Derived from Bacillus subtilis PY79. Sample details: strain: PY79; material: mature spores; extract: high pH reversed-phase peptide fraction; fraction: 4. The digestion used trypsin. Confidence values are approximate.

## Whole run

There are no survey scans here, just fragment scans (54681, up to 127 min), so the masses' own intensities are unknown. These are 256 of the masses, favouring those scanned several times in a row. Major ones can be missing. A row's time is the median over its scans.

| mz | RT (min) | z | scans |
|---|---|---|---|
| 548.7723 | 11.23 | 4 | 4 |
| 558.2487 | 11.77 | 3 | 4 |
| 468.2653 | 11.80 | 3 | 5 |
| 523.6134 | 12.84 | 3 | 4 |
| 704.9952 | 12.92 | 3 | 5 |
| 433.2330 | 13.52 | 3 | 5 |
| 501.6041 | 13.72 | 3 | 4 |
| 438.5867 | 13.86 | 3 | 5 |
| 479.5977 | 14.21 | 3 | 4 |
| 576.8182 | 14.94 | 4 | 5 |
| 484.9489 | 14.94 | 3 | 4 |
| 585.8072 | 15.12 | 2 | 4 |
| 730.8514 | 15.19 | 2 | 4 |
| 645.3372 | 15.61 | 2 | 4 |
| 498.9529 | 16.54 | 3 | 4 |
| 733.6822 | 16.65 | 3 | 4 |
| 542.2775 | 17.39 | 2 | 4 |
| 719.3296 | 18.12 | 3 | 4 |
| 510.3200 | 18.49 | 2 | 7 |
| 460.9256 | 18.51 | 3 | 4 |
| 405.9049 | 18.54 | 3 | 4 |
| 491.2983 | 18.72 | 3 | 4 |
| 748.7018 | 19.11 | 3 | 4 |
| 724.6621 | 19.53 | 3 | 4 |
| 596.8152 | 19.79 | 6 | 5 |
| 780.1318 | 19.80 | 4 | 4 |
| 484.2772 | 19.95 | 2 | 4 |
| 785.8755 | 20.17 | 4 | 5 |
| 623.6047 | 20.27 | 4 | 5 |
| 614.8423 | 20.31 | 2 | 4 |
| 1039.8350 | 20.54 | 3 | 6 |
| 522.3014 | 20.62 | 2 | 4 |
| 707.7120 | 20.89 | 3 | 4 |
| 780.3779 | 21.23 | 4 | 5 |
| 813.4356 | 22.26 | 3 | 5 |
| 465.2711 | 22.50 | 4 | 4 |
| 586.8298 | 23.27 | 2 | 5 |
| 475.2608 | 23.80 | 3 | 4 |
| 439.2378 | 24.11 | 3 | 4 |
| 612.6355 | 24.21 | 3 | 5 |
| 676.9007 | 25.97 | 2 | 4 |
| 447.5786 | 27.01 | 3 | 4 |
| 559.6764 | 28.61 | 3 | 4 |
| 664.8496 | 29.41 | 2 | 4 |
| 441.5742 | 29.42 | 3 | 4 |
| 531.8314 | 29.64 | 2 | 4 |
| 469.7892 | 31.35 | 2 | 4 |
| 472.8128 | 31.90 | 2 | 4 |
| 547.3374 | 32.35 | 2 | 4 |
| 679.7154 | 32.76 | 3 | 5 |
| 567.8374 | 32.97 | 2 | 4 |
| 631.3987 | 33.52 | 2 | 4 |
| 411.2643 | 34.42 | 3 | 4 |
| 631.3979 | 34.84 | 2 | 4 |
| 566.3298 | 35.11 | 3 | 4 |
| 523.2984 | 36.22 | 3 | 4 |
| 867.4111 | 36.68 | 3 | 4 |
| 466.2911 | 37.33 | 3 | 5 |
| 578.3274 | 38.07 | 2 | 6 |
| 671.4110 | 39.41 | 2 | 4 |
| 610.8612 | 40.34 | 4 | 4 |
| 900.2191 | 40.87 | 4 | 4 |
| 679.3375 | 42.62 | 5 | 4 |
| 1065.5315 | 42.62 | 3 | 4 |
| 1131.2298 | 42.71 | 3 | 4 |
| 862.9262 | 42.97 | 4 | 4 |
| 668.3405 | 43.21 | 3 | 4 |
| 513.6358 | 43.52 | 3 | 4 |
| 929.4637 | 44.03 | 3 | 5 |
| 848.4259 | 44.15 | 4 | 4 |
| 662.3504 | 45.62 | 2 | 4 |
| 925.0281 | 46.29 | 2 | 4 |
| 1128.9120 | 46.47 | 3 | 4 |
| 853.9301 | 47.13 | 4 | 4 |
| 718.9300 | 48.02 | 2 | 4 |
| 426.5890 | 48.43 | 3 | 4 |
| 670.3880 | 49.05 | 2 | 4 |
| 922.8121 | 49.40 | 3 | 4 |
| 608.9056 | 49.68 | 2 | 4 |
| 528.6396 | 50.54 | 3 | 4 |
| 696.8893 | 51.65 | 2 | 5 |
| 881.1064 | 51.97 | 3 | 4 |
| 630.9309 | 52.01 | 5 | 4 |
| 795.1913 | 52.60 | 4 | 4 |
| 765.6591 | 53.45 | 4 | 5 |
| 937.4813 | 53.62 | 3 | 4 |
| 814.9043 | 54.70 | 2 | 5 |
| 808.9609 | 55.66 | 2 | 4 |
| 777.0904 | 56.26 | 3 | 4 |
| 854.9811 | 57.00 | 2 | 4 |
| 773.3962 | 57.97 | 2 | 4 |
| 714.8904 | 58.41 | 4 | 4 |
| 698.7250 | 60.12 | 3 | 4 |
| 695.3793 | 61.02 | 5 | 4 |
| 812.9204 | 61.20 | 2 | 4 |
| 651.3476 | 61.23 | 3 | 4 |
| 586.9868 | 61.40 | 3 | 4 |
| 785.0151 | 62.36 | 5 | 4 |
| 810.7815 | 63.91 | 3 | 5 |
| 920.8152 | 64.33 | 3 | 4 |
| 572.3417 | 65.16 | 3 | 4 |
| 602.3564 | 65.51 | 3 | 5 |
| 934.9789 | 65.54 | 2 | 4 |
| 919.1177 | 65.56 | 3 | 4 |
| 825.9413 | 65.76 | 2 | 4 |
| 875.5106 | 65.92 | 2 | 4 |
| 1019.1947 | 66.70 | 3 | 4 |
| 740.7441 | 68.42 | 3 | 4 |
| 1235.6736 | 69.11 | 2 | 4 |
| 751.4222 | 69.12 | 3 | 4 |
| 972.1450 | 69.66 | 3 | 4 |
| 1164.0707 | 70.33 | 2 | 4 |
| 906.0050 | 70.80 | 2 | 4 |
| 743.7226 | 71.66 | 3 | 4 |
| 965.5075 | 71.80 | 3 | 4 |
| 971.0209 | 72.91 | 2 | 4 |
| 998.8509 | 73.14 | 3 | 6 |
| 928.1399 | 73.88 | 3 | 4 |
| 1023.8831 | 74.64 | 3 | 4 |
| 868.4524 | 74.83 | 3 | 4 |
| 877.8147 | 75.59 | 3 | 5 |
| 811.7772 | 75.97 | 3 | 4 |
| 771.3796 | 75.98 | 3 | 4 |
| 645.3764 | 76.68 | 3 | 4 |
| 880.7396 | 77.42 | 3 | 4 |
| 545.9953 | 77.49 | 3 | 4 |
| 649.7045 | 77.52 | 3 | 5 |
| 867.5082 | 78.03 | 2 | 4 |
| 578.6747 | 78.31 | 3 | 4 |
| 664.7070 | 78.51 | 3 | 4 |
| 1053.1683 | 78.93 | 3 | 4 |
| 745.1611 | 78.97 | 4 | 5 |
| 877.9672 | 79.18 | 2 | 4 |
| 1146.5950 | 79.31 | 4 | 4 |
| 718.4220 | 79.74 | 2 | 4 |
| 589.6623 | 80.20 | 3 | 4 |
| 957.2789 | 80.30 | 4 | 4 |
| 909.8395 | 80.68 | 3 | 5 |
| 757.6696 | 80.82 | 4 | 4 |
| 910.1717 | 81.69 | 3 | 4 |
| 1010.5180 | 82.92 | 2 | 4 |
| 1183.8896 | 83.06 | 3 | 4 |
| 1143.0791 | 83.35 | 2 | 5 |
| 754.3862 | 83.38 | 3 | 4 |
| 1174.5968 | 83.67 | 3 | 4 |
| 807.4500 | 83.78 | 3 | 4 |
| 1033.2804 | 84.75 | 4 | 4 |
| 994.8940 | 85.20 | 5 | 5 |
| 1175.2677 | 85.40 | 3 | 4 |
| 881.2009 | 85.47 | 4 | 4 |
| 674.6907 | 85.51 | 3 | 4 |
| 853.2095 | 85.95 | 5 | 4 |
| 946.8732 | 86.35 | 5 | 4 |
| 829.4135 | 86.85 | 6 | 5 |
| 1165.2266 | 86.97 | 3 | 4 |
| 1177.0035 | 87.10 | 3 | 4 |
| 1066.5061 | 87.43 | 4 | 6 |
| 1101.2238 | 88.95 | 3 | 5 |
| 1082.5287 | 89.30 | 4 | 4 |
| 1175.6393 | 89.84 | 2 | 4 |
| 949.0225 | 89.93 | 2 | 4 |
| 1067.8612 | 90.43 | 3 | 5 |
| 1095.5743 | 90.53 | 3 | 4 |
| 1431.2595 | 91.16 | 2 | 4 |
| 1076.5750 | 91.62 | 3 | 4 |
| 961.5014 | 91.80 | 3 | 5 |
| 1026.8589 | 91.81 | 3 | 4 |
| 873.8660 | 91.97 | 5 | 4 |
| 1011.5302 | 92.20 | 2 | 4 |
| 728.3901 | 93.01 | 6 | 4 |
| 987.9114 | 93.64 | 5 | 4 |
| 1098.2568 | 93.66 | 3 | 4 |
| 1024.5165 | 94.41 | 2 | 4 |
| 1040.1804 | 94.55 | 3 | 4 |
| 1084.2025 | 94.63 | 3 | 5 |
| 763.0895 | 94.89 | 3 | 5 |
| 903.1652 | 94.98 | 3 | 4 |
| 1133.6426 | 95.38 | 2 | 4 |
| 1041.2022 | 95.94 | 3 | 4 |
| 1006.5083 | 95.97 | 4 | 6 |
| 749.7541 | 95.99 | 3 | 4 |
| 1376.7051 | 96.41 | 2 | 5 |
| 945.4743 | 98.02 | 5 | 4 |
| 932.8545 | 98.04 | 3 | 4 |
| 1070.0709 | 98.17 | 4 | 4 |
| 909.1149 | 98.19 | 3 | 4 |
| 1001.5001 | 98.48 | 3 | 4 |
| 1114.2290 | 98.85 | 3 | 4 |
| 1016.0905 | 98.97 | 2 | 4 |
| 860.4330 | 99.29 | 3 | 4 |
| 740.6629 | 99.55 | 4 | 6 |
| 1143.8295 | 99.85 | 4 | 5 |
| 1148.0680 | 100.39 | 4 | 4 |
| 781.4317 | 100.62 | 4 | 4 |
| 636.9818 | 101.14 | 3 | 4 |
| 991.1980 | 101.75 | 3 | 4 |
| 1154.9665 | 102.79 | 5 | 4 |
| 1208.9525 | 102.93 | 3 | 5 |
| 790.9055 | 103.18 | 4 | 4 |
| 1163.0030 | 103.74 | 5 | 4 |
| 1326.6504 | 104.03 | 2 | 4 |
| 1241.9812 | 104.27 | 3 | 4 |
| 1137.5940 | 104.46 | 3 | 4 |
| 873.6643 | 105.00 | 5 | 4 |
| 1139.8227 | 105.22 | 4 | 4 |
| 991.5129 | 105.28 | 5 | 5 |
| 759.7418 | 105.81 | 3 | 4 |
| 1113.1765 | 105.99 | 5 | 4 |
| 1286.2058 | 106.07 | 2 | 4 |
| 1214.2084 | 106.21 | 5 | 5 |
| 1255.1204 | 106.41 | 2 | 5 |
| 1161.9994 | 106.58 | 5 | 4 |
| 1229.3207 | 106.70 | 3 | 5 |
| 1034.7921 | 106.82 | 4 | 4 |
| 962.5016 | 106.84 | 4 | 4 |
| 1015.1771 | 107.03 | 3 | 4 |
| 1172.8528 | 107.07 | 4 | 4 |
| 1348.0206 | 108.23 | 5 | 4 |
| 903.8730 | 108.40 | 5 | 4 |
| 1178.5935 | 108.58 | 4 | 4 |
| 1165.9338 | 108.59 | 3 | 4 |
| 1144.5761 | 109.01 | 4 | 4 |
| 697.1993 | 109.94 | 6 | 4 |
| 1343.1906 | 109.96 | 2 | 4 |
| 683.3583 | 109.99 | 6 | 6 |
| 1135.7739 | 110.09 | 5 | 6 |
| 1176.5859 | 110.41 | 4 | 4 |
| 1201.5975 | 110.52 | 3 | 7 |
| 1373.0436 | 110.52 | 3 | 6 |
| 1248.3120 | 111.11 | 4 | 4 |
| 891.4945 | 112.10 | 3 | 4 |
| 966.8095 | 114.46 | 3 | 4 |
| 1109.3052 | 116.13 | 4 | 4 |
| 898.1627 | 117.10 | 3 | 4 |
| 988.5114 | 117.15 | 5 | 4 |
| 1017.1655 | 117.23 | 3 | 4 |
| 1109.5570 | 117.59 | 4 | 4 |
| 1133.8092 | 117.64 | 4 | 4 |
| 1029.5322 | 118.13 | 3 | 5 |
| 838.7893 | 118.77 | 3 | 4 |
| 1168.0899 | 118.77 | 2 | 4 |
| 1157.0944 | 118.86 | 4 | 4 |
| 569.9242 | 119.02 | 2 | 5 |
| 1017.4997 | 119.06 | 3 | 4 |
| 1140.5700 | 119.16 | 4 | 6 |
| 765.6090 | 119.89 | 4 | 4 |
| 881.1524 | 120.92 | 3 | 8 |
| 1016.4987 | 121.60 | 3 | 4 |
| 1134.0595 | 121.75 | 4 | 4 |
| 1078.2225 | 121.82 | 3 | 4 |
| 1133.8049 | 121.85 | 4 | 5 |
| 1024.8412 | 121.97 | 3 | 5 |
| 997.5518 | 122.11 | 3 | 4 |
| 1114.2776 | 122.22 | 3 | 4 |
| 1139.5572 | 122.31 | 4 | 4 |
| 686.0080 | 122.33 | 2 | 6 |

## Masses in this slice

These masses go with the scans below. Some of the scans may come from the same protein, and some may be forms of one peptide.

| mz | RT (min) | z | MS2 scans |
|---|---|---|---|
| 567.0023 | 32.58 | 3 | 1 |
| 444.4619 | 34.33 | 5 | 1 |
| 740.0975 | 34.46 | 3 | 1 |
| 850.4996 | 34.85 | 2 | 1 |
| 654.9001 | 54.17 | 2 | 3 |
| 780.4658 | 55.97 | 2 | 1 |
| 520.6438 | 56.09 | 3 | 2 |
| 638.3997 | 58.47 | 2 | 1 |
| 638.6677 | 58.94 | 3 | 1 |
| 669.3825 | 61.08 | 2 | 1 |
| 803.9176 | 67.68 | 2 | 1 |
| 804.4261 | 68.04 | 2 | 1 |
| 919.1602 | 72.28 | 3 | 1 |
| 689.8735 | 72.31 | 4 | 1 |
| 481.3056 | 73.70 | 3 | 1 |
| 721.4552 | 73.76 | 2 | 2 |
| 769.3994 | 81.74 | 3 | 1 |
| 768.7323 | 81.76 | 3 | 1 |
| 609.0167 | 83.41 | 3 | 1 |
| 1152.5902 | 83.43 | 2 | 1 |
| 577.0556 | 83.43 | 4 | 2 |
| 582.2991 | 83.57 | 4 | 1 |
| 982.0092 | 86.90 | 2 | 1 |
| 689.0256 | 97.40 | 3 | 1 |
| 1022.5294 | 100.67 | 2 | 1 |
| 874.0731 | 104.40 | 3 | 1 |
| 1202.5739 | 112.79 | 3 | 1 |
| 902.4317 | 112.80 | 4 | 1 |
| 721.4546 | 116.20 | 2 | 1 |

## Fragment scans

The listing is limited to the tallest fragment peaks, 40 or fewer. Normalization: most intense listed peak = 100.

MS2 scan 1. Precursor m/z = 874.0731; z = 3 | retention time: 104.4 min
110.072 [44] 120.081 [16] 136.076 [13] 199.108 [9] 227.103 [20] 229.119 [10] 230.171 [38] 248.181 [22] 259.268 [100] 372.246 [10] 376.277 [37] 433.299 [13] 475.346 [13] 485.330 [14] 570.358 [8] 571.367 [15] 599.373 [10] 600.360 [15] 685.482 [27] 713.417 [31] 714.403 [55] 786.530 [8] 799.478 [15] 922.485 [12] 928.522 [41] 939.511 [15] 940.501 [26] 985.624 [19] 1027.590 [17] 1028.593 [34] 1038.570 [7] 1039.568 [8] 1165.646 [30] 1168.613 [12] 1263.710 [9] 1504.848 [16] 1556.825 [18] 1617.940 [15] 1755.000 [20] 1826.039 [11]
Hits: not identified
Several fragments fit a peptide of similar m/z: (+229.16)-VLELDEVHIYDLYTPLVK(+229.16), charge 3, m/z 873.17; its peaks: 376.277: y1, 475.346: y2, 571.367: b3, 685.482: y4, 786.530: y5, 799.478: b5, 928.522: b6, 1027.590: b7

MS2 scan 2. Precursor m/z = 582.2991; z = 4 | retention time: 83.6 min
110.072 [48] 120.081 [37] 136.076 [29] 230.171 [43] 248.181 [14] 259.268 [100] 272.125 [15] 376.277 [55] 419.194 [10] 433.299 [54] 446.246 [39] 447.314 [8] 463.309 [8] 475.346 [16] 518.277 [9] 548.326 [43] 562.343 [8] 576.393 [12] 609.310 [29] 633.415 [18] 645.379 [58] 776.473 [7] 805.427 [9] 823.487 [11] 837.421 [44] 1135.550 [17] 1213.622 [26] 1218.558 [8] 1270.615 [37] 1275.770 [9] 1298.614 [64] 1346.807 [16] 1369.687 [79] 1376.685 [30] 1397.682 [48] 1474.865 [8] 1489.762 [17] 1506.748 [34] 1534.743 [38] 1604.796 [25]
Hits: no reliable match

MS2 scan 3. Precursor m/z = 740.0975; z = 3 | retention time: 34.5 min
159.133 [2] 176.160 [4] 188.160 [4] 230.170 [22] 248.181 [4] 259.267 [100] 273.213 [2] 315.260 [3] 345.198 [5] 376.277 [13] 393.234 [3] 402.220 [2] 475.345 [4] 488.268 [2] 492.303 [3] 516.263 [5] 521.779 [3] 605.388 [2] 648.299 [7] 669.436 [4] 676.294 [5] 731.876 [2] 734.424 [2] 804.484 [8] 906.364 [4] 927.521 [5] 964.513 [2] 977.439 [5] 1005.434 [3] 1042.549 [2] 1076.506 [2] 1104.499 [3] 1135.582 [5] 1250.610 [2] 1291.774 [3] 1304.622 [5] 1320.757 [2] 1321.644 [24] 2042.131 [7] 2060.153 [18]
Hits:
#1 (+229.16)-YVIVK(+229.16)DDEEHRK(+229.16) [90%]
Protein: Sporulation-control protein spo0M (spo0M, P71088)
Identified fragments: 230.170: tag ion, 376.277: y1, 927.521: y5, 669.436: y3, 393.234: b1, 492.303: b2, 1291.774: b7, 521.779: y6++, 734.424: prec-NH3+++, 605.388: b3, 1042.549: y6

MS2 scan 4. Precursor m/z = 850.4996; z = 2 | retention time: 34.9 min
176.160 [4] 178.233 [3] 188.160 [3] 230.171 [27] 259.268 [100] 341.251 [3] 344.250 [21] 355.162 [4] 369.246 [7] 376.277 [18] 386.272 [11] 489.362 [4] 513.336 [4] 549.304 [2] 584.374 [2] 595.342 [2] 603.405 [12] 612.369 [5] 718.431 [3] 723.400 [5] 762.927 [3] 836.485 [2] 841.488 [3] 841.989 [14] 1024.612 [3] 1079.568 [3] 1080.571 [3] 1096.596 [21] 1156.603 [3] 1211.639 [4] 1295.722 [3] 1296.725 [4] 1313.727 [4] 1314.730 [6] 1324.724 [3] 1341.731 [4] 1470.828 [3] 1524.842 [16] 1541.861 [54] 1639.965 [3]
Hits:
#1 (+229.16)-RPEQLQDNLK(+229.16) isolated at M+1 [99%]
Protein: Uncharacterized oxidoreductase YccK (yccK, P46905)
Identified fragments: 230.171: tag ion, 1096.596: b7, 376.277: y1, 841.989: prec-NH3++ 13C, 603.405: y3, 386.272: b1, 1314.730: y9 13C, 723.400: b4-NH3, 612.369: b3, 1313.727: y9, 355.162: internal PEQ, 489.362: y2, 1296.725: y9-H2O 13C, 1295.722: y9-H2O, 841.488: prec-NH3++, 1080.571: b7-NH3 13C, 1079.568: b7-NH3, 718.431: y4, 595.342: b3-NH3, 584.374: a3, 836.485: b5-NH3

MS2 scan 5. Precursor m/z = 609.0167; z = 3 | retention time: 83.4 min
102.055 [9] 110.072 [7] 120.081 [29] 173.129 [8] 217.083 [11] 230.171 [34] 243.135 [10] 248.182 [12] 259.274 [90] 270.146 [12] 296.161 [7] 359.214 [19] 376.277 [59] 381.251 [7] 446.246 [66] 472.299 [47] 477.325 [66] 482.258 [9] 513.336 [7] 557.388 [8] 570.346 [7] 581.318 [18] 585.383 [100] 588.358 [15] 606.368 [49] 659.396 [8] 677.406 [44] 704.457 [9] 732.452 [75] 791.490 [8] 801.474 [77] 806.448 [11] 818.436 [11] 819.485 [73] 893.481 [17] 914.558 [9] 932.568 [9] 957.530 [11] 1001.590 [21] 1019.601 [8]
Hits:
#1 (+229.16)-ELLFSLSEAETK(+229.16) [99%]
Protein: Surfactin synthase subunit 3 (srfAC, Q08787)
Identified fragments: 585.383: b3, 801.474: b5-H2O, 732.452: b4, 819.485: b5, 477.325: y2, 376.277: y1, 606.368: y3, 472.299: b2, 677.406: y4, 230.171: tag ion, 120.081: Imm-F, 1001.590: b7-H2O, 359.214: b1, 893.481: y6, 588.358: y3-H2O, 806.448: y5, 217.083: internal SE, 704.457: a4, 914.558: b6-H2O, 102.055: Imm-E, 932.568: b6, 557.388: a3, 1019.601: b7, 791.490: a5, 659.396: y4-H2O

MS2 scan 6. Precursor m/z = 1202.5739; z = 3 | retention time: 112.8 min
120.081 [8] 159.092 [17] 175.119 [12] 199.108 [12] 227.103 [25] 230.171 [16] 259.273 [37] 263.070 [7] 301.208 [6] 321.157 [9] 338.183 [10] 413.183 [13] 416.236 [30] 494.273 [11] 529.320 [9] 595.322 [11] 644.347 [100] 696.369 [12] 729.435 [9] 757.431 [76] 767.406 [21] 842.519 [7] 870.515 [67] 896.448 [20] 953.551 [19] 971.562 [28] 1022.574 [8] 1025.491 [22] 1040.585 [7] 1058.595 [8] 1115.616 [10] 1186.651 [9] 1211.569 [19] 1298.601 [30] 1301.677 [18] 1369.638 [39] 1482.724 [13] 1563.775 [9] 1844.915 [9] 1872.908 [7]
Hits:
#1 (+229.16)-ADIDLLTSGADFDM(+15.99)PEWLASWEEATTGVYR isolated at M+1 [80%]
#2 (+229.16)-ADIDLLTSGADFDMPEW(+15.99)LASWEEATTGVYR isolated at M+1 [15%]
The peaks do not settle the modification site.
Protein: Surfactin synthase subunit 3 (srfAC, Q08787)
Identified fragments under the best match: 644.347: b4, 757.431: b5, 870.515: b6, 1369.638: y12, 416.236: b2, 1298.601: y11, 971.562: b7, 227.103: internal PE, 1025.491: y9, 767.406: y7, 896.448: y8, 1211.569: y10, 953.551: b7-H2O, 1301.677: b11, 159.092: Imm-W, 230.171: tag ion, 1482.724: y13, 413.183: internal PEW, 175.119: y1, 199.108: internal PE-CO, 696.369: y6, 494.273: y4, 595.322: y5, 1115.616: b9, 338.183: y2, 529.320: b3, 729.435: a5, 1563.775: b13, 1186.651: b10, 321.157: y2-NH3, 120.081: Imm-F, 1058.595: b8, 1040.585: b8-H2O, 842.519: a6, 1872.908: b16-CH4SO, 263.070: internal DM(+15.99), 301.208: b1

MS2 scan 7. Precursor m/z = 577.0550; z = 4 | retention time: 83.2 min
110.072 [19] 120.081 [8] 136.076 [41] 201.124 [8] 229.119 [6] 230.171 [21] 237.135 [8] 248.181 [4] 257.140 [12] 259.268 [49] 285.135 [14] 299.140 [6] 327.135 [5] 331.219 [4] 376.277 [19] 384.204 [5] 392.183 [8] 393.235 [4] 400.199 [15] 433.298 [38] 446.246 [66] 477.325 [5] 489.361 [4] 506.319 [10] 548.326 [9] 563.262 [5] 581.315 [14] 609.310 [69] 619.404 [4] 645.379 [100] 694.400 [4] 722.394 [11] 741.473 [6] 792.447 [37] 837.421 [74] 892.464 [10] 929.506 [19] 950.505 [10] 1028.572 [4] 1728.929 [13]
Hits:
#1 (+229.16)-TDYIDLYYVHFPDGK(+229.16) isolated at M+1 [99%]
Protein: Uncharacterized oxidoreductase YccK (yccK, P46905)
Identified fragments: 645.379: y4, 837.421: b5, 609.310: b3, 446.246: b2, 136.076: Imm-Y, 433.298: y2, 792.447: y5, 230.171: tag ion, 929.506: y6, 110.072: Imm-H, 376.277: y1, 400.199: internal YVH, 581.315: a3, 285.135: internal HF, 257.140: internal HF-CO, 722.394: b4, 950.505: b6, 548.326: y3, 201.124: internal ID-CO, 237.135: internal VH, 392.183: internal DYI, 120.081: Imm-F, 229.119: internal ID, 299.140: internal YY-CO, 384.204: internal VHF, 563.262: internal YYVH, 327.135: internal YY, 694.400: a4, 331.219: b1, 1028.572: y7

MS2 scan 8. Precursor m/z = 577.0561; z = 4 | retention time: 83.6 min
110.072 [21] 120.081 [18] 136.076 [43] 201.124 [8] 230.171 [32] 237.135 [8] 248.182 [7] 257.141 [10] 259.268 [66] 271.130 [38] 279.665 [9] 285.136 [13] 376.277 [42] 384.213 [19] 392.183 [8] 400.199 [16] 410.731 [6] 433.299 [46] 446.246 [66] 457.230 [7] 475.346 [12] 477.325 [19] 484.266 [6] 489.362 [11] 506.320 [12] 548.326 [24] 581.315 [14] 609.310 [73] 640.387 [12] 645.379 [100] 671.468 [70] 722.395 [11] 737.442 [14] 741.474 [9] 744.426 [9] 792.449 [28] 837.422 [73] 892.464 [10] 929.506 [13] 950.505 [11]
Hits:
#1 (+229.16)-TDYIDLYYVHFPDGK(+229.16) isolated at M+1 [99%]
Protein: Uncharacterized oxidoreductase YccK (yccK, P46905)
Identified fragments: 645.379: y4, 837.422: b5, 609.310: b3, 446.246: b2, 433.299: y2, 136.076: Imm-Y, 376.277: y1, 230.171: tag ion, 792.449: y5, 548.326: y3, 110.072: Imm-H, 120.081: Imm-F, 400.199: internal YVH, 581.315: a3, 285.136: internal HF, 929.506: y6, 722.395: b4, 950.505: b6, 257.141: internal HF-CO, 392.183: internal DYI, 237.135: internal VH

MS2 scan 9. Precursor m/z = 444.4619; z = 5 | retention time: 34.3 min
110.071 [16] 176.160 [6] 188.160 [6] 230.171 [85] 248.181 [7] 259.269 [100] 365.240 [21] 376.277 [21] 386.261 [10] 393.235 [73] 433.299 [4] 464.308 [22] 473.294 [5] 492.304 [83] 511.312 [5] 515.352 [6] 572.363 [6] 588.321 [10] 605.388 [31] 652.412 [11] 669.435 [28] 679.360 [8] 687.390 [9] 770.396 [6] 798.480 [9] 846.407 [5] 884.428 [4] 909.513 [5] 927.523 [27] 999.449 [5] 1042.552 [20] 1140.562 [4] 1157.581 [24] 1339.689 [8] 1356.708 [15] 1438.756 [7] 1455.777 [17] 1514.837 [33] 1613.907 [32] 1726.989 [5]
Same neutral mass as scan 3, in a different charge state and at about the same time. The peaks in common include scan 3's b1, b2, b3, y1, y3, y5 and y6.
Hits:
#1 (+229.16)-YVIVK(+229.16)DDEEHRK(+229.16) [99%]
Protein: Sporulation-control protein spo0M (spo0M, P71088)
Identified fragments: 230.171: tag ion, 492.304: b2, 393.235: b1, 1514.837: y8, 1613.907: y9, 605.388: b3, 669.435: y3, 927.523: y5, 1157.581: y7, 464.308: a2, 365.240: a1, 376.277: y1, 1042.552: y6, 110.071: Imm-H, 652.412: y3-NH3, 588.321: internal K(+229.16)DD, 798.480: y4, 687.390: internal VK(+229.16)DD, 572.363: internal VK(+229.16)D, 515.352: y2-NH3, 909.513: y5-H2O, 1726.989: y10, 473.294: internal K(+229.16)D, 1140.562: y7-NH3

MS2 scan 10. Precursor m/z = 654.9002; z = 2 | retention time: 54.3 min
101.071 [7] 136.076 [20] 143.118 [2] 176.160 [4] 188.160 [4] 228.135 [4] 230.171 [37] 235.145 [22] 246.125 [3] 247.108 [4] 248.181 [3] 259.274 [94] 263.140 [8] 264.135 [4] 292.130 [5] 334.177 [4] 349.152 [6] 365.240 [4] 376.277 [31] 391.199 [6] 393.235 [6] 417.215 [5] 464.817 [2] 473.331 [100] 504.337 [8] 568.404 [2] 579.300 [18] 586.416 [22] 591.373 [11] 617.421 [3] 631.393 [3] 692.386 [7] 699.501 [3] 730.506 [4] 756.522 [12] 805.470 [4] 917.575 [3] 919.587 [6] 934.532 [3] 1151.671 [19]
Hits:
#1 (+229.16)-YADLIQK(+229.16) [99%]
Protein: Surfactin synthase subunit 3 (srfAC, Q08787)
Identified fragments: 230.171: tag ion, 376.277: y1, 136.076: Imm-Y, 579.300: b3, 504.337: y2, 692.386: b4, 101.071: Imm-Q, 393.235: b1, 730.506: y4, 805.470: b5, 365.240: a1, 617.421: y3

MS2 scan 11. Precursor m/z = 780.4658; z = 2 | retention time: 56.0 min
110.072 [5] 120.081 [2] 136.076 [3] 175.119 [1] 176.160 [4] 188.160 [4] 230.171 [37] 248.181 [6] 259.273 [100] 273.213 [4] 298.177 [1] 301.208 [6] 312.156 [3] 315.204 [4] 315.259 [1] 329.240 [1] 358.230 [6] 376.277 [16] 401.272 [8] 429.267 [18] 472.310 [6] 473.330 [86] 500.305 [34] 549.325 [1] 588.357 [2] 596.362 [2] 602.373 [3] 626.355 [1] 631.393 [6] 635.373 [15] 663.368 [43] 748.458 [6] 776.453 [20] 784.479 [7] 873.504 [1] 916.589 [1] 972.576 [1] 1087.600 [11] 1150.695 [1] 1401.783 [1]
Hits:
#1 (+229.16)-AGAAYLPVDPK(+229.16) [99%]
Protein: Surfactin synthase subunit 3 (srfAC, Q08787)
Identified fragments: 473.330: y2, 663.368: b5, 230.171: tag ion, 500.305: b4, 776.453: b6, 429.267: b3, 376.277: y1, 635.373: a5, 1087.600: b9, 401.272: a3, 784.479: y5, 748.458: a6, 358.230: b2, 472.310: a4, 301.208: b1, 273.213: a1, 312.156: internal PVD, 136.076: Imm-Y, 588.357: y3, 873.504: b7, 972.576: b8

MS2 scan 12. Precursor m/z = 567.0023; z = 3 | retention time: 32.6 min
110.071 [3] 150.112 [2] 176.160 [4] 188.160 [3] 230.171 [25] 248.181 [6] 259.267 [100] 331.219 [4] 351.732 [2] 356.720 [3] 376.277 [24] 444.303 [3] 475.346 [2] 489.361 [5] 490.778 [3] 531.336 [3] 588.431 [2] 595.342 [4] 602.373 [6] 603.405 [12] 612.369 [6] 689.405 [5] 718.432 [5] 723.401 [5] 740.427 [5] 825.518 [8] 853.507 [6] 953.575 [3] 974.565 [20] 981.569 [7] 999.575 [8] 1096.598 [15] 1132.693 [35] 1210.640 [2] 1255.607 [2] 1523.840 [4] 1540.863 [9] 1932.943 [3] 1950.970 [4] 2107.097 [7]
Hits:
#1 (+229.16)-RPEQLQDNLK(+229.16) [99%]
Protein: Uncharacterized oxidoreductase YccK (yccK, P46905)
Identified fragments: 230.171: tag ion, 376.277: y1, 1096.598: b7, 603.405: y3, 825.518: a5, 981.569: b6, 853.507: b5, 612.369: b3, 489.361: y2, 740.427: b4, 718.432: y4, 723.401: b4-NH3, 595.342: b3-NH3, 953.575: a6, 1210.640: b8

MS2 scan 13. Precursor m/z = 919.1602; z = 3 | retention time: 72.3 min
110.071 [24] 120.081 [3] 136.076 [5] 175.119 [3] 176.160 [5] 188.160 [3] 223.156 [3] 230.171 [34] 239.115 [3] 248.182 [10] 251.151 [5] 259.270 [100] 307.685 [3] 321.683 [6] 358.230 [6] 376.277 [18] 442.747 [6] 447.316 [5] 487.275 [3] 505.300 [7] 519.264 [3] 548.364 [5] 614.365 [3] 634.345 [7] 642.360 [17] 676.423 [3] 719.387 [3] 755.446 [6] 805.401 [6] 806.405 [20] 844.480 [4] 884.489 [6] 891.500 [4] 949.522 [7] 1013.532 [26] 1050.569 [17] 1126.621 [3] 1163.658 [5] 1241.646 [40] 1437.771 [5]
Hits:
#1 (+229.16)-QFHIEEIDLTHLTGSEQTAK(+229.16) [99%]
Protein: Surfactin synthase subunit 3 (srfAC, Q08787)
Identified fragments: 1241.646: b8, 230.171: tag ion, 1013.532: b6, 110.071: Imm-H, 376.277: y1, 1050.569: y8, 642.360: b3, 949.522: y7, 505.300: b2, 755.446: b4, 358.230: b1, 884.489: b5, 442.747: b5++, 321.683: b3++, 447.316: y2, 251.151: internal HI, 1163.658: y9, 1437.771: b10-H2O, 548.364: y3, 614.365: a3, 1126.621: b7, 120.081: Imm-F, 719.387: b10-H2O++, 239.115: internal TH, 223.156: internal HI-CO, 676.423: y4

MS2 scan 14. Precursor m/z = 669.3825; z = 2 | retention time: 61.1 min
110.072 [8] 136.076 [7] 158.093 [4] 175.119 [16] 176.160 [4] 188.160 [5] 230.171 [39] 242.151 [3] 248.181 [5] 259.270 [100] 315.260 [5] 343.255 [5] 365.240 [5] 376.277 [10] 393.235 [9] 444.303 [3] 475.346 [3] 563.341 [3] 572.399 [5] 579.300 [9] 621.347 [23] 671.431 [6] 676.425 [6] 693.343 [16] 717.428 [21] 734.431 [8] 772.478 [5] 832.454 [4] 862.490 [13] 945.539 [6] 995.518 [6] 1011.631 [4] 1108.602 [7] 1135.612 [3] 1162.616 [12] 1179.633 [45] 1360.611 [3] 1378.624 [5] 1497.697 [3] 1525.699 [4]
Hits:
#1 (+229.16)-YIDLQLSTR [99%]
Protein: Sporulation-control protein spo0M (spo0M, P71088)
Identified fragments: 230.171: tag ion, 621.347: b3, 717.428: y6, 175.119: y1, 862.490: b5, 393.235: b1, 734.431: b4, 136.076: Imm-Y, 945.539: y8, 365.240: a1, 158.093: y1-NH3, 832.454: y7

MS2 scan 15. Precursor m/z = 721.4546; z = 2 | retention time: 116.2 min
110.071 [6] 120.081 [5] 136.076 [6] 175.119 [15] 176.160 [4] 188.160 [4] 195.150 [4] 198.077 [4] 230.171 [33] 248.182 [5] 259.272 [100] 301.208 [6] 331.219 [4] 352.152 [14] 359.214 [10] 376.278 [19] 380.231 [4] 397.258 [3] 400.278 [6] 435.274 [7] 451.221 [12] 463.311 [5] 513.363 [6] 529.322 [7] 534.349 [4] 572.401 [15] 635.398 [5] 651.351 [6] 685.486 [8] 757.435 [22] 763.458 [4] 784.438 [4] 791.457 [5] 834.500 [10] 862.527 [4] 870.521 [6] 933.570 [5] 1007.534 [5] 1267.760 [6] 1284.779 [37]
Hits:
#1 (+229.16)-ELGIDLPVK(+229.16) [99%]
Protein: Surfactin synthase subunit 3 (srfAC, Q08787)
Identified fragments: 230.171: tag ion, 757.435: b5, 376.278: y1, 572.401: y3, 359.214: b1, 685.486: y4, 529.322: b3, 870.521: b6, 331.219: a1
Apparently also in the isolation window: (+229.16)-AVLYDTDFLR, charge 2, m/z 721.40; its peaks: 175.119: y1, 400.278: b2, 435.274: y3, 513.363: b3, 651.351: y5, 791.457: b5, 1007.534: b7

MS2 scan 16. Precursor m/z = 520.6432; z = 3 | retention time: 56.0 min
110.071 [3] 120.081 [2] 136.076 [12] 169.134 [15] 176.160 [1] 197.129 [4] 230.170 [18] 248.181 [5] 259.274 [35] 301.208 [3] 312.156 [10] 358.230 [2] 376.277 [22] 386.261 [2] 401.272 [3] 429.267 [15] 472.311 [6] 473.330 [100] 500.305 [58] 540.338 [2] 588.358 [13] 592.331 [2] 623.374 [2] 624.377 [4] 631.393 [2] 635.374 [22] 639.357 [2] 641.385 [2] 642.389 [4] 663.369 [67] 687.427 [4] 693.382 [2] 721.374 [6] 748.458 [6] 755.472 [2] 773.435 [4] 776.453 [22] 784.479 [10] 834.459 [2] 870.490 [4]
Same neutral mass as scan 11, in a different charge state and at about the same time. Shared peaks include scan 11's b3, b4, b5, b6, y1, y2, y3 and y5.
Hits:
#1 (+229.16)-AGAAYLPVDPK(+229.16) [99%]
Protein: Surfactin synthase subunit 3 (srfAC, Q08787)
Identified fragments: 473.330: y2, 663.369: b5, 500.305: b4, 635.374: a5, 376.277: y1, 776.453: b6, 230.170: tag ion, 429.267: b3, 169.134: internal PV-CO, 588.358: y3, 136.076: Imm-Y, 784.479: y5, 312.156: internal PVD, 472.311: a4, 748.458: a6, 197.129: internal PV, 687.427: y4, 401.272: a3, 301.208: b1, 358.230: b2

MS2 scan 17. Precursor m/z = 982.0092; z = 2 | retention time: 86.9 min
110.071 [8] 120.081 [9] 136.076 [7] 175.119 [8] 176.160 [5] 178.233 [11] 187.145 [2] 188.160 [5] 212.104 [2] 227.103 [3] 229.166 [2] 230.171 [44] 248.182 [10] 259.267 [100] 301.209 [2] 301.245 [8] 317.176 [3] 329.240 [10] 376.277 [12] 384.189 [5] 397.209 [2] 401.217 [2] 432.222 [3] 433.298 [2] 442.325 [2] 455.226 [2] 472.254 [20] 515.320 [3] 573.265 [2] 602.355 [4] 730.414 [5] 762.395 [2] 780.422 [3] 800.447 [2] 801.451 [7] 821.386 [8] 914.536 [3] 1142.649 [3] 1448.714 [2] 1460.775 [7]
Hits:
#1 (+229.16)-VWSQAIIDFSDAPER [99%]
Protein: Cytochrome P450 (cypA, O08469)
Identified fragments: 230.171: tag ion, 472.254: y4, 329.240: b1, 120.081: Imm-F, 821.386: y7, 301.245: a1, 175.119: y1, 801.451: b5, 730.414: b4, 384.189: y3-NH3, 602.355: b3, 914.536: b6, 1142.649: b8, 515.320: b2, 401.217: y3, 455.226: y4-NH3, 1448.714: y13

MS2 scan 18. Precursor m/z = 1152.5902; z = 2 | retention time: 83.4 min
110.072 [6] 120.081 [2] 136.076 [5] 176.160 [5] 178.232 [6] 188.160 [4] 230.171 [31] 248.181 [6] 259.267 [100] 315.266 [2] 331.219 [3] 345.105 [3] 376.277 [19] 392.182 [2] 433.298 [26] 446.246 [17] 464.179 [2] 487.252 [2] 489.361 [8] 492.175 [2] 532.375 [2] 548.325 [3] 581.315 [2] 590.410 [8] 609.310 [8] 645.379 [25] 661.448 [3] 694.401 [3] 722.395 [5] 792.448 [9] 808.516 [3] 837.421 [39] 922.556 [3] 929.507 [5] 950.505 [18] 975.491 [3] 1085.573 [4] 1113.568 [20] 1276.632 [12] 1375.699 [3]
Hits:
#1 (+229.16)-TDYIDLYYVHFPDGK(+229.16) [90%]
Protein: Uncharacterized oxidoreductase YccK (yccK, P46905)
Identified fragments: 837.421: b5, 230.171: tag ion, 433.298: y2, 645.379: y4, 1113.568: b7, 376.277: y1, 950.505: b6, 446.246: b2, 1276.632: b8, 792.448: y5, 609.310: b3, 110.072: Imm-H, 929.507: y6, 136.076: Imm-Y, 722.395: b4, 1085.573: a7, 1375.699: b9, 694.401: a4, 331.219: b1, 548.325: y3, 120.081: Imm-F, 392.182: internal DYI, 581.315: a3

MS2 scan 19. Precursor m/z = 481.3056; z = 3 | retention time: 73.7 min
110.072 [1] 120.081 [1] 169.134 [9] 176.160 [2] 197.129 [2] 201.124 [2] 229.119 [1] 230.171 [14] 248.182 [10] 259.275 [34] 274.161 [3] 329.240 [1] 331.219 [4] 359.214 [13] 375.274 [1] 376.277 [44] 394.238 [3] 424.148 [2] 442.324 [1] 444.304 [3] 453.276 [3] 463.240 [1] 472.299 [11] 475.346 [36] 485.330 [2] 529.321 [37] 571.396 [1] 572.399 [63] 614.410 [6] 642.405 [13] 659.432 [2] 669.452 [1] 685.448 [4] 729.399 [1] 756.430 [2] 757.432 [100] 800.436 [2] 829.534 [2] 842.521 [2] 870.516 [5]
Same neutral mass as scan 15, at another charge, but 42 min earlier. Shared peaks include scan 15's b1, b3, b5, b6, y1 and y3.
Hits:
#1 (+229.16)-ELGIDLPVK(+229.16) [99%]
Protein: Surfactin synthase subunit 3 (srfAC, Q08787)
Identified fragments: 757.432: b5, 572.399: y3, 376.277: y1, 529.321: b3, 475.346: y2, 230.171: tag ion, 359.214: b1, 642.405: b4, 472.299: b2, 169.134: internal PV-CO, 614.410: a4, 870.516: b6, 331.219: a1, 444.304: a2, 842.521: a6, 197.129: internal PV, 201.124: internal ID-CO, 229.119: internal ID

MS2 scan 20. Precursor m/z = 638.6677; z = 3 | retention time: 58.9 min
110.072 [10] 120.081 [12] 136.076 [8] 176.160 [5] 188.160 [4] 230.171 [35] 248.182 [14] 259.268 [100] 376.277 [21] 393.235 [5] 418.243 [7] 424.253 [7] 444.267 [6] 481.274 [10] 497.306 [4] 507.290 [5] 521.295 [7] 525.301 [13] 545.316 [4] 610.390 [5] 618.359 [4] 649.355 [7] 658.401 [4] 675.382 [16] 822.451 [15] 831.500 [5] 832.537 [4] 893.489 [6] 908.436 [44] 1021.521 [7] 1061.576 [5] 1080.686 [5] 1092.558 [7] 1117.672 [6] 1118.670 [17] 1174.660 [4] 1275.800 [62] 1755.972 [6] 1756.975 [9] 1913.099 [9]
Hits:
#1 (+229.16)-YQQSGDLAFGTVVSGR [99%]
Protein: Surfactin synthase subunit 3 (srfAC, Q08787)
Identified fragments: 908.436: b6, 230.171: tag ion, 675.382: y7, 822.451: y8, 120.081: Imm-F, 136.076: Imm-Y, 1021.521: b7, 649.355: b3, 1092.558: b8, 418.243: y4, 521.295: b2, 893.489: y9, 393.235: b1, 618.359: y6

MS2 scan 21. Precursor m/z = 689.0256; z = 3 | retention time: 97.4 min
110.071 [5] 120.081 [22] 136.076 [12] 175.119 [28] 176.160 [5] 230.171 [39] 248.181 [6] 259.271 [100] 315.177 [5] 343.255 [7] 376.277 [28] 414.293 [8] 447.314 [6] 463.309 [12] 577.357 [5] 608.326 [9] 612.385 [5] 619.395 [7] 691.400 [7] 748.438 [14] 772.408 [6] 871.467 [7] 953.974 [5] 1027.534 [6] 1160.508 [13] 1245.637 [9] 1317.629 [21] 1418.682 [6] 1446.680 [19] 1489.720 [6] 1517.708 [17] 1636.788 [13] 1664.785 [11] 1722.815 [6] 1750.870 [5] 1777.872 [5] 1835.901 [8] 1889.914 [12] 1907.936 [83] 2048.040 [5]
Hits:
#1 (+229.16)-LAYNENVFDEAFILR + a sodium ion in place of a proton (+21.982 Da) (site open) [90%]
Protein: Surfactin synthase subunit 3 (srfAC, Q08787)
Identified fragments: 230.171: tag ion, 175.119: y1, 120.081: Imm-F, 1317.629: b9, 1446.680: b10, 1517.708: b11, 748.438: y6, 1636.788: a12, 136.076: Imm-Y, 1664.785: b12, 1245.637: y10, 414.293: b2, 691.400: b4, 343.255: b1, 619.395: y5, 1722.815: y14, 1418.682: a10, 1489.720: a11, 577.357: b3, 1777.872: b13

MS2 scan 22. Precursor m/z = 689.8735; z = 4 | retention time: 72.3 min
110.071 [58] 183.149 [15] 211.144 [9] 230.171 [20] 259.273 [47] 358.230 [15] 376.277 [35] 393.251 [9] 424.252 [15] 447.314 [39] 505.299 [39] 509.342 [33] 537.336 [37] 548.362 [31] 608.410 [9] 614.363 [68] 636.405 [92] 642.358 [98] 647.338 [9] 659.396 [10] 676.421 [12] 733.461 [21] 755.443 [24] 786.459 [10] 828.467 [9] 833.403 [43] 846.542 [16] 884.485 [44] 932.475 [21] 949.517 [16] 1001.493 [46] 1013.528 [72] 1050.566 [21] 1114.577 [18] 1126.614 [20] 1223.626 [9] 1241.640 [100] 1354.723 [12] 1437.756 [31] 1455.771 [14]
Hits:
#1 (+229.16)-QFHIEEIDLTHLTGSEQTAK(+229.16) isolated at M+1 [99%]
Protein: Surfactin synthase subunit 3 (srfAC, Q08787)
Identified fragments: 1241.640: b8, 642.358: b3, 1013.528: b6, 614.363: a3, 110.071: Imm-H, 884.485: b5, 447.314: y2, 505.299: b2, 376.277: y1, 1437.756: b10-H2O, 548.362: y3, 755.443: b4, 1050.566: y8, 230.171: tag ion, 1126.614: b7, 949.517: y7, 358.230: b1, 1455.771: b10, 676.421: y4, 1354.723: b9, 659.396: y4-NH3, 1223.626: b8-H2O

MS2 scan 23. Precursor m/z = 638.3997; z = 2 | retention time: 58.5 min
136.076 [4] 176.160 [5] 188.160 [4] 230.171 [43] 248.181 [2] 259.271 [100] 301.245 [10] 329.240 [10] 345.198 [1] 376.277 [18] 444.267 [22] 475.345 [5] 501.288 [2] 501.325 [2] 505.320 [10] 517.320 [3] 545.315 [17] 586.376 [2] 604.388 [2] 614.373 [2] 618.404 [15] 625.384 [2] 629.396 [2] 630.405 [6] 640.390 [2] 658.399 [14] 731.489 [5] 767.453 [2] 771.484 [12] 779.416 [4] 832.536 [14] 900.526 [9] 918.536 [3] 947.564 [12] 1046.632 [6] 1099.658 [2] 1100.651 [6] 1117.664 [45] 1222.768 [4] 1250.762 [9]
Hits:
#1 (+229.16)-VDTILEK(+229.16) [99%]
Protein: Sporulation-control protein spo0M (spo0M, P71088)
Identified fragments: 230.171: tag ion, 444.267: b2, 376.277: y1, 545.315: b3, 618.404: y3, 658.399: b4, 832.536: y5, 947.564: y6, 771.484: b5, 505.320: y2, 301.245: a1, 329.240: b1, 900.526: b6, 630.405: a4, 731.489: y4, 517.320: a3, 640.390: b4-H2O, 629.396: prec-H2O++

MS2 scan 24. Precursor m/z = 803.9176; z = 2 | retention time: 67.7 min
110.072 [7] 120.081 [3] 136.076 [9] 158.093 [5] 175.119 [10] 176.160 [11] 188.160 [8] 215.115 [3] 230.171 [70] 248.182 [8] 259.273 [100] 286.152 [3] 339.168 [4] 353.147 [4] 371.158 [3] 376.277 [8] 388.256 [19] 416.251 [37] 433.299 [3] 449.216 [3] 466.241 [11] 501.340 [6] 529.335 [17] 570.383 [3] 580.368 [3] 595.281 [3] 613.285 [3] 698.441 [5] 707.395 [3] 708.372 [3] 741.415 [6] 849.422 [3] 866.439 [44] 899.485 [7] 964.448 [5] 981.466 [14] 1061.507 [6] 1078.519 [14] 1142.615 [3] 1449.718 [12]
Hits:
#1 (+229.16)-WLPDGTIEYAGR [90%]
Protein: Surfactin synthase subunit 3 (srfAC, Q08787)
Identified fragments: 230.171: tag ion, 866.439: y8, 416.251: b1, 388.256: a1, 529.335: b2, 981.466: y9, 1078.519: y10, 466.241: y4, 175.119: y1, 136.076: Imm-Y, 899.485: b6, 741.415: b4, 501.340: a2, 158.093: y1-NH3, 964.448: y9-NH3, 595.281: y5, 215.115: y2-NH3, 613.285: internal PDGTIE, 449.216: y4-NH3, 286.152: y3-NH3, 371.158: internal PDGT, 708.372: y6

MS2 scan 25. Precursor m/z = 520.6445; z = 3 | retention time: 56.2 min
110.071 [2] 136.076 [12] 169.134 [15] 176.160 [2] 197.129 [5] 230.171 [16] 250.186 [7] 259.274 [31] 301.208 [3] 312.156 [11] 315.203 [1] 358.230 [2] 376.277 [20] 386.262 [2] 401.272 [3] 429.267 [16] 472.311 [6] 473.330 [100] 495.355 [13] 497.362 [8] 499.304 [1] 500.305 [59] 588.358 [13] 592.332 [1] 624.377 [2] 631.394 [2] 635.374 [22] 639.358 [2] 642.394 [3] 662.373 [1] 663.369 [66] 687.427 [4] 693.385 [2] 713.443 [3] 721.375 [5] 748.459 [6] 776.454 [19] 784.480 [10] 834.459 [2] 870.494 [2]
Same precursor as scan 16 and at about the same time. Recurring here: scan 16's b4, b5, b6, y1, y2, y3, y4 and y5.
Hits:
#1 (+229.16)-AGAAYLPVDPK(+229.16) [99%]
Protein: Surfactin synthase subunit 3 (srfAC, Q08787)
Identified fragments: 473.330: y2, 663.369: b5, 500.305: b4, 635.374: a5, 376.277: y1, 776.454: b6, 429.267: b3, 230.171: tag ion, 169.134: internal PV-CO, 588.358: y3, 136.076: Imm-Y, 312.156: internal PVD, 784.480: y5, 472.311: a4, 748.459: a6, 197.129: internal PV, 687.427: y4, 301.208: b1, 401.272: a3, 358.230: b2

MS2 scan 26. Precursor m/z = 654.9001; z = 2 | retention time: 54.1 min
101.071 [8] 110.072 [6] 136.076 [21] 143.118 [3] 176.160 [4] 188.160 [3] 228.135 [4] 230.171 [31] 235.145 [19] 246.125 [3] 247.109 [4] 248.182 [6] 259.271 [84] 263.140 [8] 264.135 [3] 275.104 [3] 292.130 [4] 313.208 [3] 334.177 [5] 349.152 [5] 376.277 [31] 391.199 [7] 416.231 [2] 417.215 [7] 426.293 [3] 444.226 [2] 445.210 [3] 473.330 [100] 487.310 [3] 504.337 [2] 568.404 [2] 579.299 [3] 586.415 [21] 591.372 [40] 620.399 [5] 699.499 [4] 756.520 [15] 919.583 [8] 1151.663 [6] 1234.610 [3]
Same precursor as scan 10 and at about the same time. Shared peaks include scan 10's b3, y1 and y2.
Hits:
#1 (+229.16)-YADLIQK(+229.16) [90%]
Protein: Surfactin synthase subunit 3 (srfAC, Q08787)
Identified fragments: 230.171: tag ion, 376.277: y1, 136.076: Imm-Y, 101.071: Imm-Q, 579.299: b3, 487.310: y2-NH3, 504.337: y2

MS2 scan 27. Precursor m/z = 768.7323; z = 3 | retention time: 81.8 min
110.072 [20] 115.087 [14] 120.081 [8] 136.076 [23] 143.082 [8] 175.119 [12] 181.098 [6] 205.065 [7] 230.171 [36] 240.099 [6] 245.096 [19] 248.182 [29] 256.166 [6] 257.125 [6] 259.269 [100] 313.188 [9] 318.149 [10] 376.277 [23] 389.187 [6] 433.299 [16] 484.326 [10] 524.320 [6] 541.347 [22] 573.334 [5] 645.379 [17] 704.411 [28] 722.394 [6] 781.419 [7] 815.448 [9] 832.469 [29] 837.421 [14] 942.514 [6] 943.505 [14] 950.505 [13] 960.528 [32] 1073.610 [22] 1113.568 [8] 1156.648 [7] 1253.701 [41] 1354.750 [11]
Same neutral mass as scan 18, at another charge, but 2 min earlier. Recurring here: scan 18's b4, b5, b6, b7, y1, y2 and y4.
Hits:
#1 (+229.16)-TDYIDLYYVHFPDGK(+229.16) [90%]
Protein: Uncharacterized oxidoreductase YccK (yccK, P46905)
Identified fragments: 230.171: tag ion, 376.277: y1, 136.076: Imm-Y, 110.072: Imm-H, 645.379: y4, 433.299: y2, 837.421: b5, 950.505: b6, 1113.568: b7, 120.081: Imm-F, 722.394: b4

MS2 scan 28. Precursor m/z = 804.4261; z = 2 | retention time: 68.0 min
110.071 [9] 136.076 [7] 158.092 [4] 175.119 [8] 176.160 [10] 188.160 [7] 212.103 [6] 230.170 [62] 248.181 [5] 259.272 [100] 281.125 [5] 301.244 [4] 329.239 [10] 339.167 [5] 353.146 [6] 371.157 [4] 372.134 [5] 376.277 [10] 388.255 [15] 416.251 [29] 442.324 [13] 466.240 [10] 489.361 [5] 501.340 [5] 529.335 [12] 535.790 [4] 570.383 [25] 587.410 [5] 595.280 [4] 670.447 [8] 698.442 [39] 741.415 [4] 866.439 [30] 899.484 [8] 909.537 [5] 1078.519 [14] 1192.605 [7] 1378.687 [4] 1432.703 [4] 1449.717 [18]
Hits:
#1 (+229.16)-WLPDGTIEYAGR isolated at M+1 [99%]
Protein: Surfactin synthase subunit 3 (srfAC, Q08787)
Identified fragments: 230.170: tag ion, 866.439: y8, 416.251: b1, 388.255: a1, 1078.519: y10, 529.335: b2, 466.240: y4, 175.119: y1, 899.484: b6, 136.076: Imm-Y, 501.340: a2, 371.157: internal PDGT, 158.092: y1-NH3, 741.415: b4, 595.280: y5

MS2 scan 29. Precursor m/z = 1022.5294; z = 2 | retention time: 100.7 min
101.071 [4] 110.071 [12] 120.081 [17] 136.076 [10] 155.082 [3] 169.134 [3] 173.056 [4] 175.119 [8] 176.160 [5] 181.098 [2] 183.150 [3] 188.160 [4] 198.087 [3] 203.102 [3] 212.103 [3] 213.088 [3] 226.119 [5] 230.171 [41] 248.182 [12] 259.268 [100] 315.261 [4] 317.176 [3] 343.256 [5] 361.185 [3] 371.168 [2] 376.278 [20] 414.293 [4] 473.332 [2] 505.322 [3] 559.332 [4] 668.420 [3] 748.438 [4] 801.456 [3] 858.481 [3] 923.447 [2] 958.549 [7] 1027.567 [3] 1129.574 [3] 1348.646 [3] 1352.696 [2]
Hits:
#1 (+229.16)-LAYN(+0.98)ENVFDEAFILR [40%]
#2 other [60%]
Protein: Surfactin synthase subunit 3 (srfAC, Q08787), if the peptide is right
Identified fragments: 230.171: tag ion, 120.081: Imm-F, 136.076: Imm-Y, 175.119: y1, 343.256: b1, 315.261: a1, 748.438: y6, 414.293: b2, 1352.696: y11

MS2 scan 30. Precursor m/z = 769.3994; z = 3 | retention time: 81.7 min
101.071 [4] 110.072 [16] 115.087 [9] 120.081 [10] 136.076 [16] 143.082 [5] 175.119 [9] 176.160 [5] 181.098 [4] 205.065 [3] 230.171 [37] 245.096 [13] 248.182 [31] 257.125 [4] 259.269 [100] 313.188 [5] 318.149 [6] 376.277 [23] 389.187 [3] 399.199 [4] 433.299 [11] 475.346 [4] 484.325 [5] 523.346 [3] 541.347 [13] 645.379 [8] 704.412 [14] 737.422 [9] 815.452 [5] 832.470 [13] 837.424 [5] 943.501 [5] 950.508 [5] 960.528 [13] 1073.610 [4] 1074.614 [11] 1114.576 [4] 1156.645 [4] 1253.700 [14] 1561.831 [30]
Hits:
#1 (+229.16)-TDYIDLYYVHFPDGK(+229.16) isolated at M+2 [65%]
#2 other [35%]
Protein: Uncharacterized oxidoreductase YccK (yccK, P46905), if the peptide is right
Identified fragments: 230.171: tag ion, 376.277: y1, 136.076: Imm-Y, 110.072: Imm-H, 433.299: y2, 120.081: Imm-F, 645.379: y4, 950.508: b6, 837.424: b5

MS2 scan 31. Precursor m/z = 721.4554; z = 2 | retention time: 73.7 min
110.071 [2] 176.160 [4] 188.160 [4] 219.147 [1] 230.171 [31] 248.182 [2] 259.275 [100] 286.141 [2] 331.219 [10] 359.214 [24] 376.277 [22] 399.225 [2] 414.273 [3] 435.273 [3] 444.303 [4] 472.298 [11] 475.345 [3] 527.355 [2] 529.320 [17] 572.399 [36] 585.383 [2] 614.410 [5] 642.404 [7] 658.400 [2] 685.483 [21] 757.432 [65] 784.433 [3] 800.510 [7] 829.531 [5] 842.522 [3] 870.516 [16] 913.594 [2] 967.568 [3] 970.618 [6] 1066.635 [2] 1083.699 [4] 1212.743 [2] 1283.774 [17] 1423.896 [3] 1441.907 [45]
Same neutral mass as scan 19, at another charge and at about the same time. The peaks in common include that scan's b2, b3, b4, b5, b6, y1, y2 and y3.
Hits:
#1 (+229.16)-ELGIDLPVK(+229.16) [99%]
Protein: Surfactin synthase subunit 3 (srfAC, Q08787)
Identified fragments: 757.432: b5, 1441.907: prec, 572.399: y3, 230.171: tag ion, 359.214: b1, 376.277: y1, 685.483: y4, 529.320: b3, 870.516: b6, 472.298: b2, 331.219: a1, 800.510: y5, 642.404: b4, 970.618: y7, 614.410: a4, 444.303: a2, 1083.699: y8, 967.568: b7, 842.522: a6, 475.345: y2, 399.225: internal LGID, 1066.635: b8, 913.594: y6, 286.141: internal GID

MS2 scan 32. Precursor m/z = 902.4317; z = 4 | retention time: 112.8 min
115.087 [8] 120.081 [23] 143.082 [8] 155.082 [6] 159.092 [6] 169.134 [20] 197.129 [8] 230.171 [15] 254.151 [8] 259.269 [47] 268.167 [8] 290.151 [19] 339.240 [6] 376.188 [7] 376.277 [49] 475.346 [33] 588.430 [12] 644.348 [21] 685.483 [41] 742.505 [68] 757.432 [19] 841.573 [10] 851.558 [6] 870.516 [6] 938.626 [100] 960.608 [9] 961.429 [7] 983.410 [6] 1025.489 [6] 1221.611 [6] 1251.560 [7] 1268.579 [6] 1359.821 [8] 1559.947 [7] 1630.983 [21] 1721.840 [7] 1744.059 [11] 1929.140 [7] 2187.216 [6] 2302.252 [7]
Hits:
#1 (+229.16)-ADIDLLTSGADFDM(+15.99)PEWLASWEEATTGVYR isolated at M+2 [40%]
#2 (+229.16)-ADIDLLTSGADFDMPEWLASW(+15.99)EEATTGVYR isolated at M+2 [10%]
#3 (+229.16)-ADIDLLTSGADFDMPEW(+15.99)LASWEEATTGVYR isolated at M+2 [10%]
#4 other [40%]
The peaks do not settle the modification site.
Protein: Surfactin synthase subunit 3 (srfAC, Q08787), if the peptide is right
Identified fragments under the best match: 120.081: Imm-F, 644.348: b4, 757.432: b5, 230.171: tag ion, 159.092: Imm-W, 870.516: b6, 1025.489: y9

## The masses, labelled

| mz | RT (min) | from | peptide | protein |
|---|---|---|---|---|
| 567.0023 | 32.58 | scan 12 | (+229.16)-RPEQLQDNLK(+229.16) | yccK |
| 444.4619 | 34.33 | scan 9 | (+229.16)-YVIVK(+229.16)DDEEHRK(+229.16) | spo0M |
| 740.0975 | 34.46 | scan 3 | (+229.16)-YVIVK(+229.16)DDEEHRK(+229.16) | spo0M |
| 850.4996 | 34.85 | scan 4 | (+229.16)-RPEQLQDNLK(+229.16) isolated at M+1 | yccK |
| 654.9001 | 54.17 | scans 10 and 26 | (+229.16)-YADLIQK(+229.16) | srfAC |
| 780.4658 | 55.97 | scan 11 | (+229.16)-AGAAYLPVDPK(+229.16) | srfAC |
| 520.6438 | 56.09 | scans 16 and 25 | (+229.16)-AGAAYLPVDPK(+229.16) | srfAC |
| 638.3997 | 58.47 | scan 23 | (+229.16)-VDTILEK(+229.16) | spo0M |
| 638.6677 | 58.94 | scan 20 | (+229.16)-YQQSGDLAFGTVVSGR | srfAC |
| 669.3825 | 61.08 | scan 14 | (+229.16)-YIDLQLSTR | spo0M |
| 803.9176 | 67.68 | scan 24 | (+229.16)-WLPDGTIEYAGR | srfAC |
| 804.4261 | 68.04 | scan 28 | (+229.16)-WLPDGTIEYAGR isolated at M+1 | srfAC |
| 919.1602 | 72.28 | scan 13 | (+229.16)-QFHIEEIDLTHLTGSEQTAK(+229.16) | srfAC |
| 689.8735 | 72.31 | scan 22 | (+229.16)-QFHIEEIDLTHLTGSEQTAK(+229.16) isolated at M+1 | srfAC |
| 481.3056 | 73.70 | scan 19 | (+229.16)-ELGIDLPVK(+229.16) | srfAC |
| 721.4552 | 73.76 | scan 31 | (+229.16)-ELGIDLPVK(+229.16) | srfAC |
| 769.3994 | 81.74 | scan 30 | (+229.16)-TDYIDLYYVHFPDGK(+229.16) isolated at M+2 (uncertain) | yccK, if the peptide is right |
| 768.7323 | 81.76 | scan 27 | (+229.16)-TDYIDLYYVHFPDGK(+229.16) | yccK |
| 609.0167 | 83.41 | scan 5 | (+229.16)-ELLFSLSEAETK(+229.16) | srfAC |
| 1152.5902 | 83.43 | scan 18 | (+229.16)-TDYIDLYYVHFPDGK(+229.16) | yccK |
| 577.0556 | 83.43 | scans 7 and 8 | (+229.16)-TDYIDLYYVHFPDGK(+229.16) isolated at M+1 | yccK |
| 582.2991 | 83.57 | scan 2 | unknown | - |
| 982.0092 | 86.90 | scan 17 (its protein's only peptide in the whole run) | (+229.16)-VWSQAIIDFSDAPER | cypA (rests on one peptide) |
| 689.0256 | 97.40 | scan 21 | (+229.16)-LAYNENVFDEAFILR + a sodium ion in place of a proton (+21.982 Da) (site open) | srfAC |
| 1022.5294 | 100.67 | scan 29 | (+229.16)-LAYN(+0.98)ENVFDEAFILR (only a guess) | srfAC, if the peptide is right |
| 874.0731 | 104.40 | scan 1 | unknown | - |
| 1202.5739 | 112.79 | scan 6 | (+229.16)-ADIDLLTSGADFDM(+15.99)PEWLASWEEATTGVYR isolated at M+1 (site uncertain) | srfAC |
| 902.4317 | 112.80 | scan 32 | (+229.16)-ADIDLLTSGADFDM(+15.99)PEWLASWEEATTGVYR isolated at M+2 (only a guess) | srfAC, if the peptide is right |
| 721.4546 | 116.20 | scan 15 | (+229.16)-ELGIDLPVK(+229.16) | srfAC |

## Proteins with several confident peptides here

- Scans 3, 9, 14 and 23: 3 peptides of Sporulation-control protein spo0M (spo0M, P71088). These scans cover residues 18-24 and 50-70 of its 258 residues.
- Scans 4, 7, 8, 12, 18 and 27: 2 peptides of Uncharacterized oxidoreductase YccK (yccK, P46905). These scans cover residues 118-132 and 282-291 of its 310 residues. Scan 30 may belong here too.
- Scans 5, 6, 10, 11, 13, 15, 16, 19, 20, 21, 22, 24, 25, 26, 28 and 31: 9 peptides of Surfactin synthase subunit 3 (srfAC, Q08787). These scans cover residues 87-106, 230-241, 269-284, 402-416, 537-547, 848-859, 1016-1024, 1101-1107 and 1210-1239 of its 1275 residues. Scans 29 and 32 may belong here too.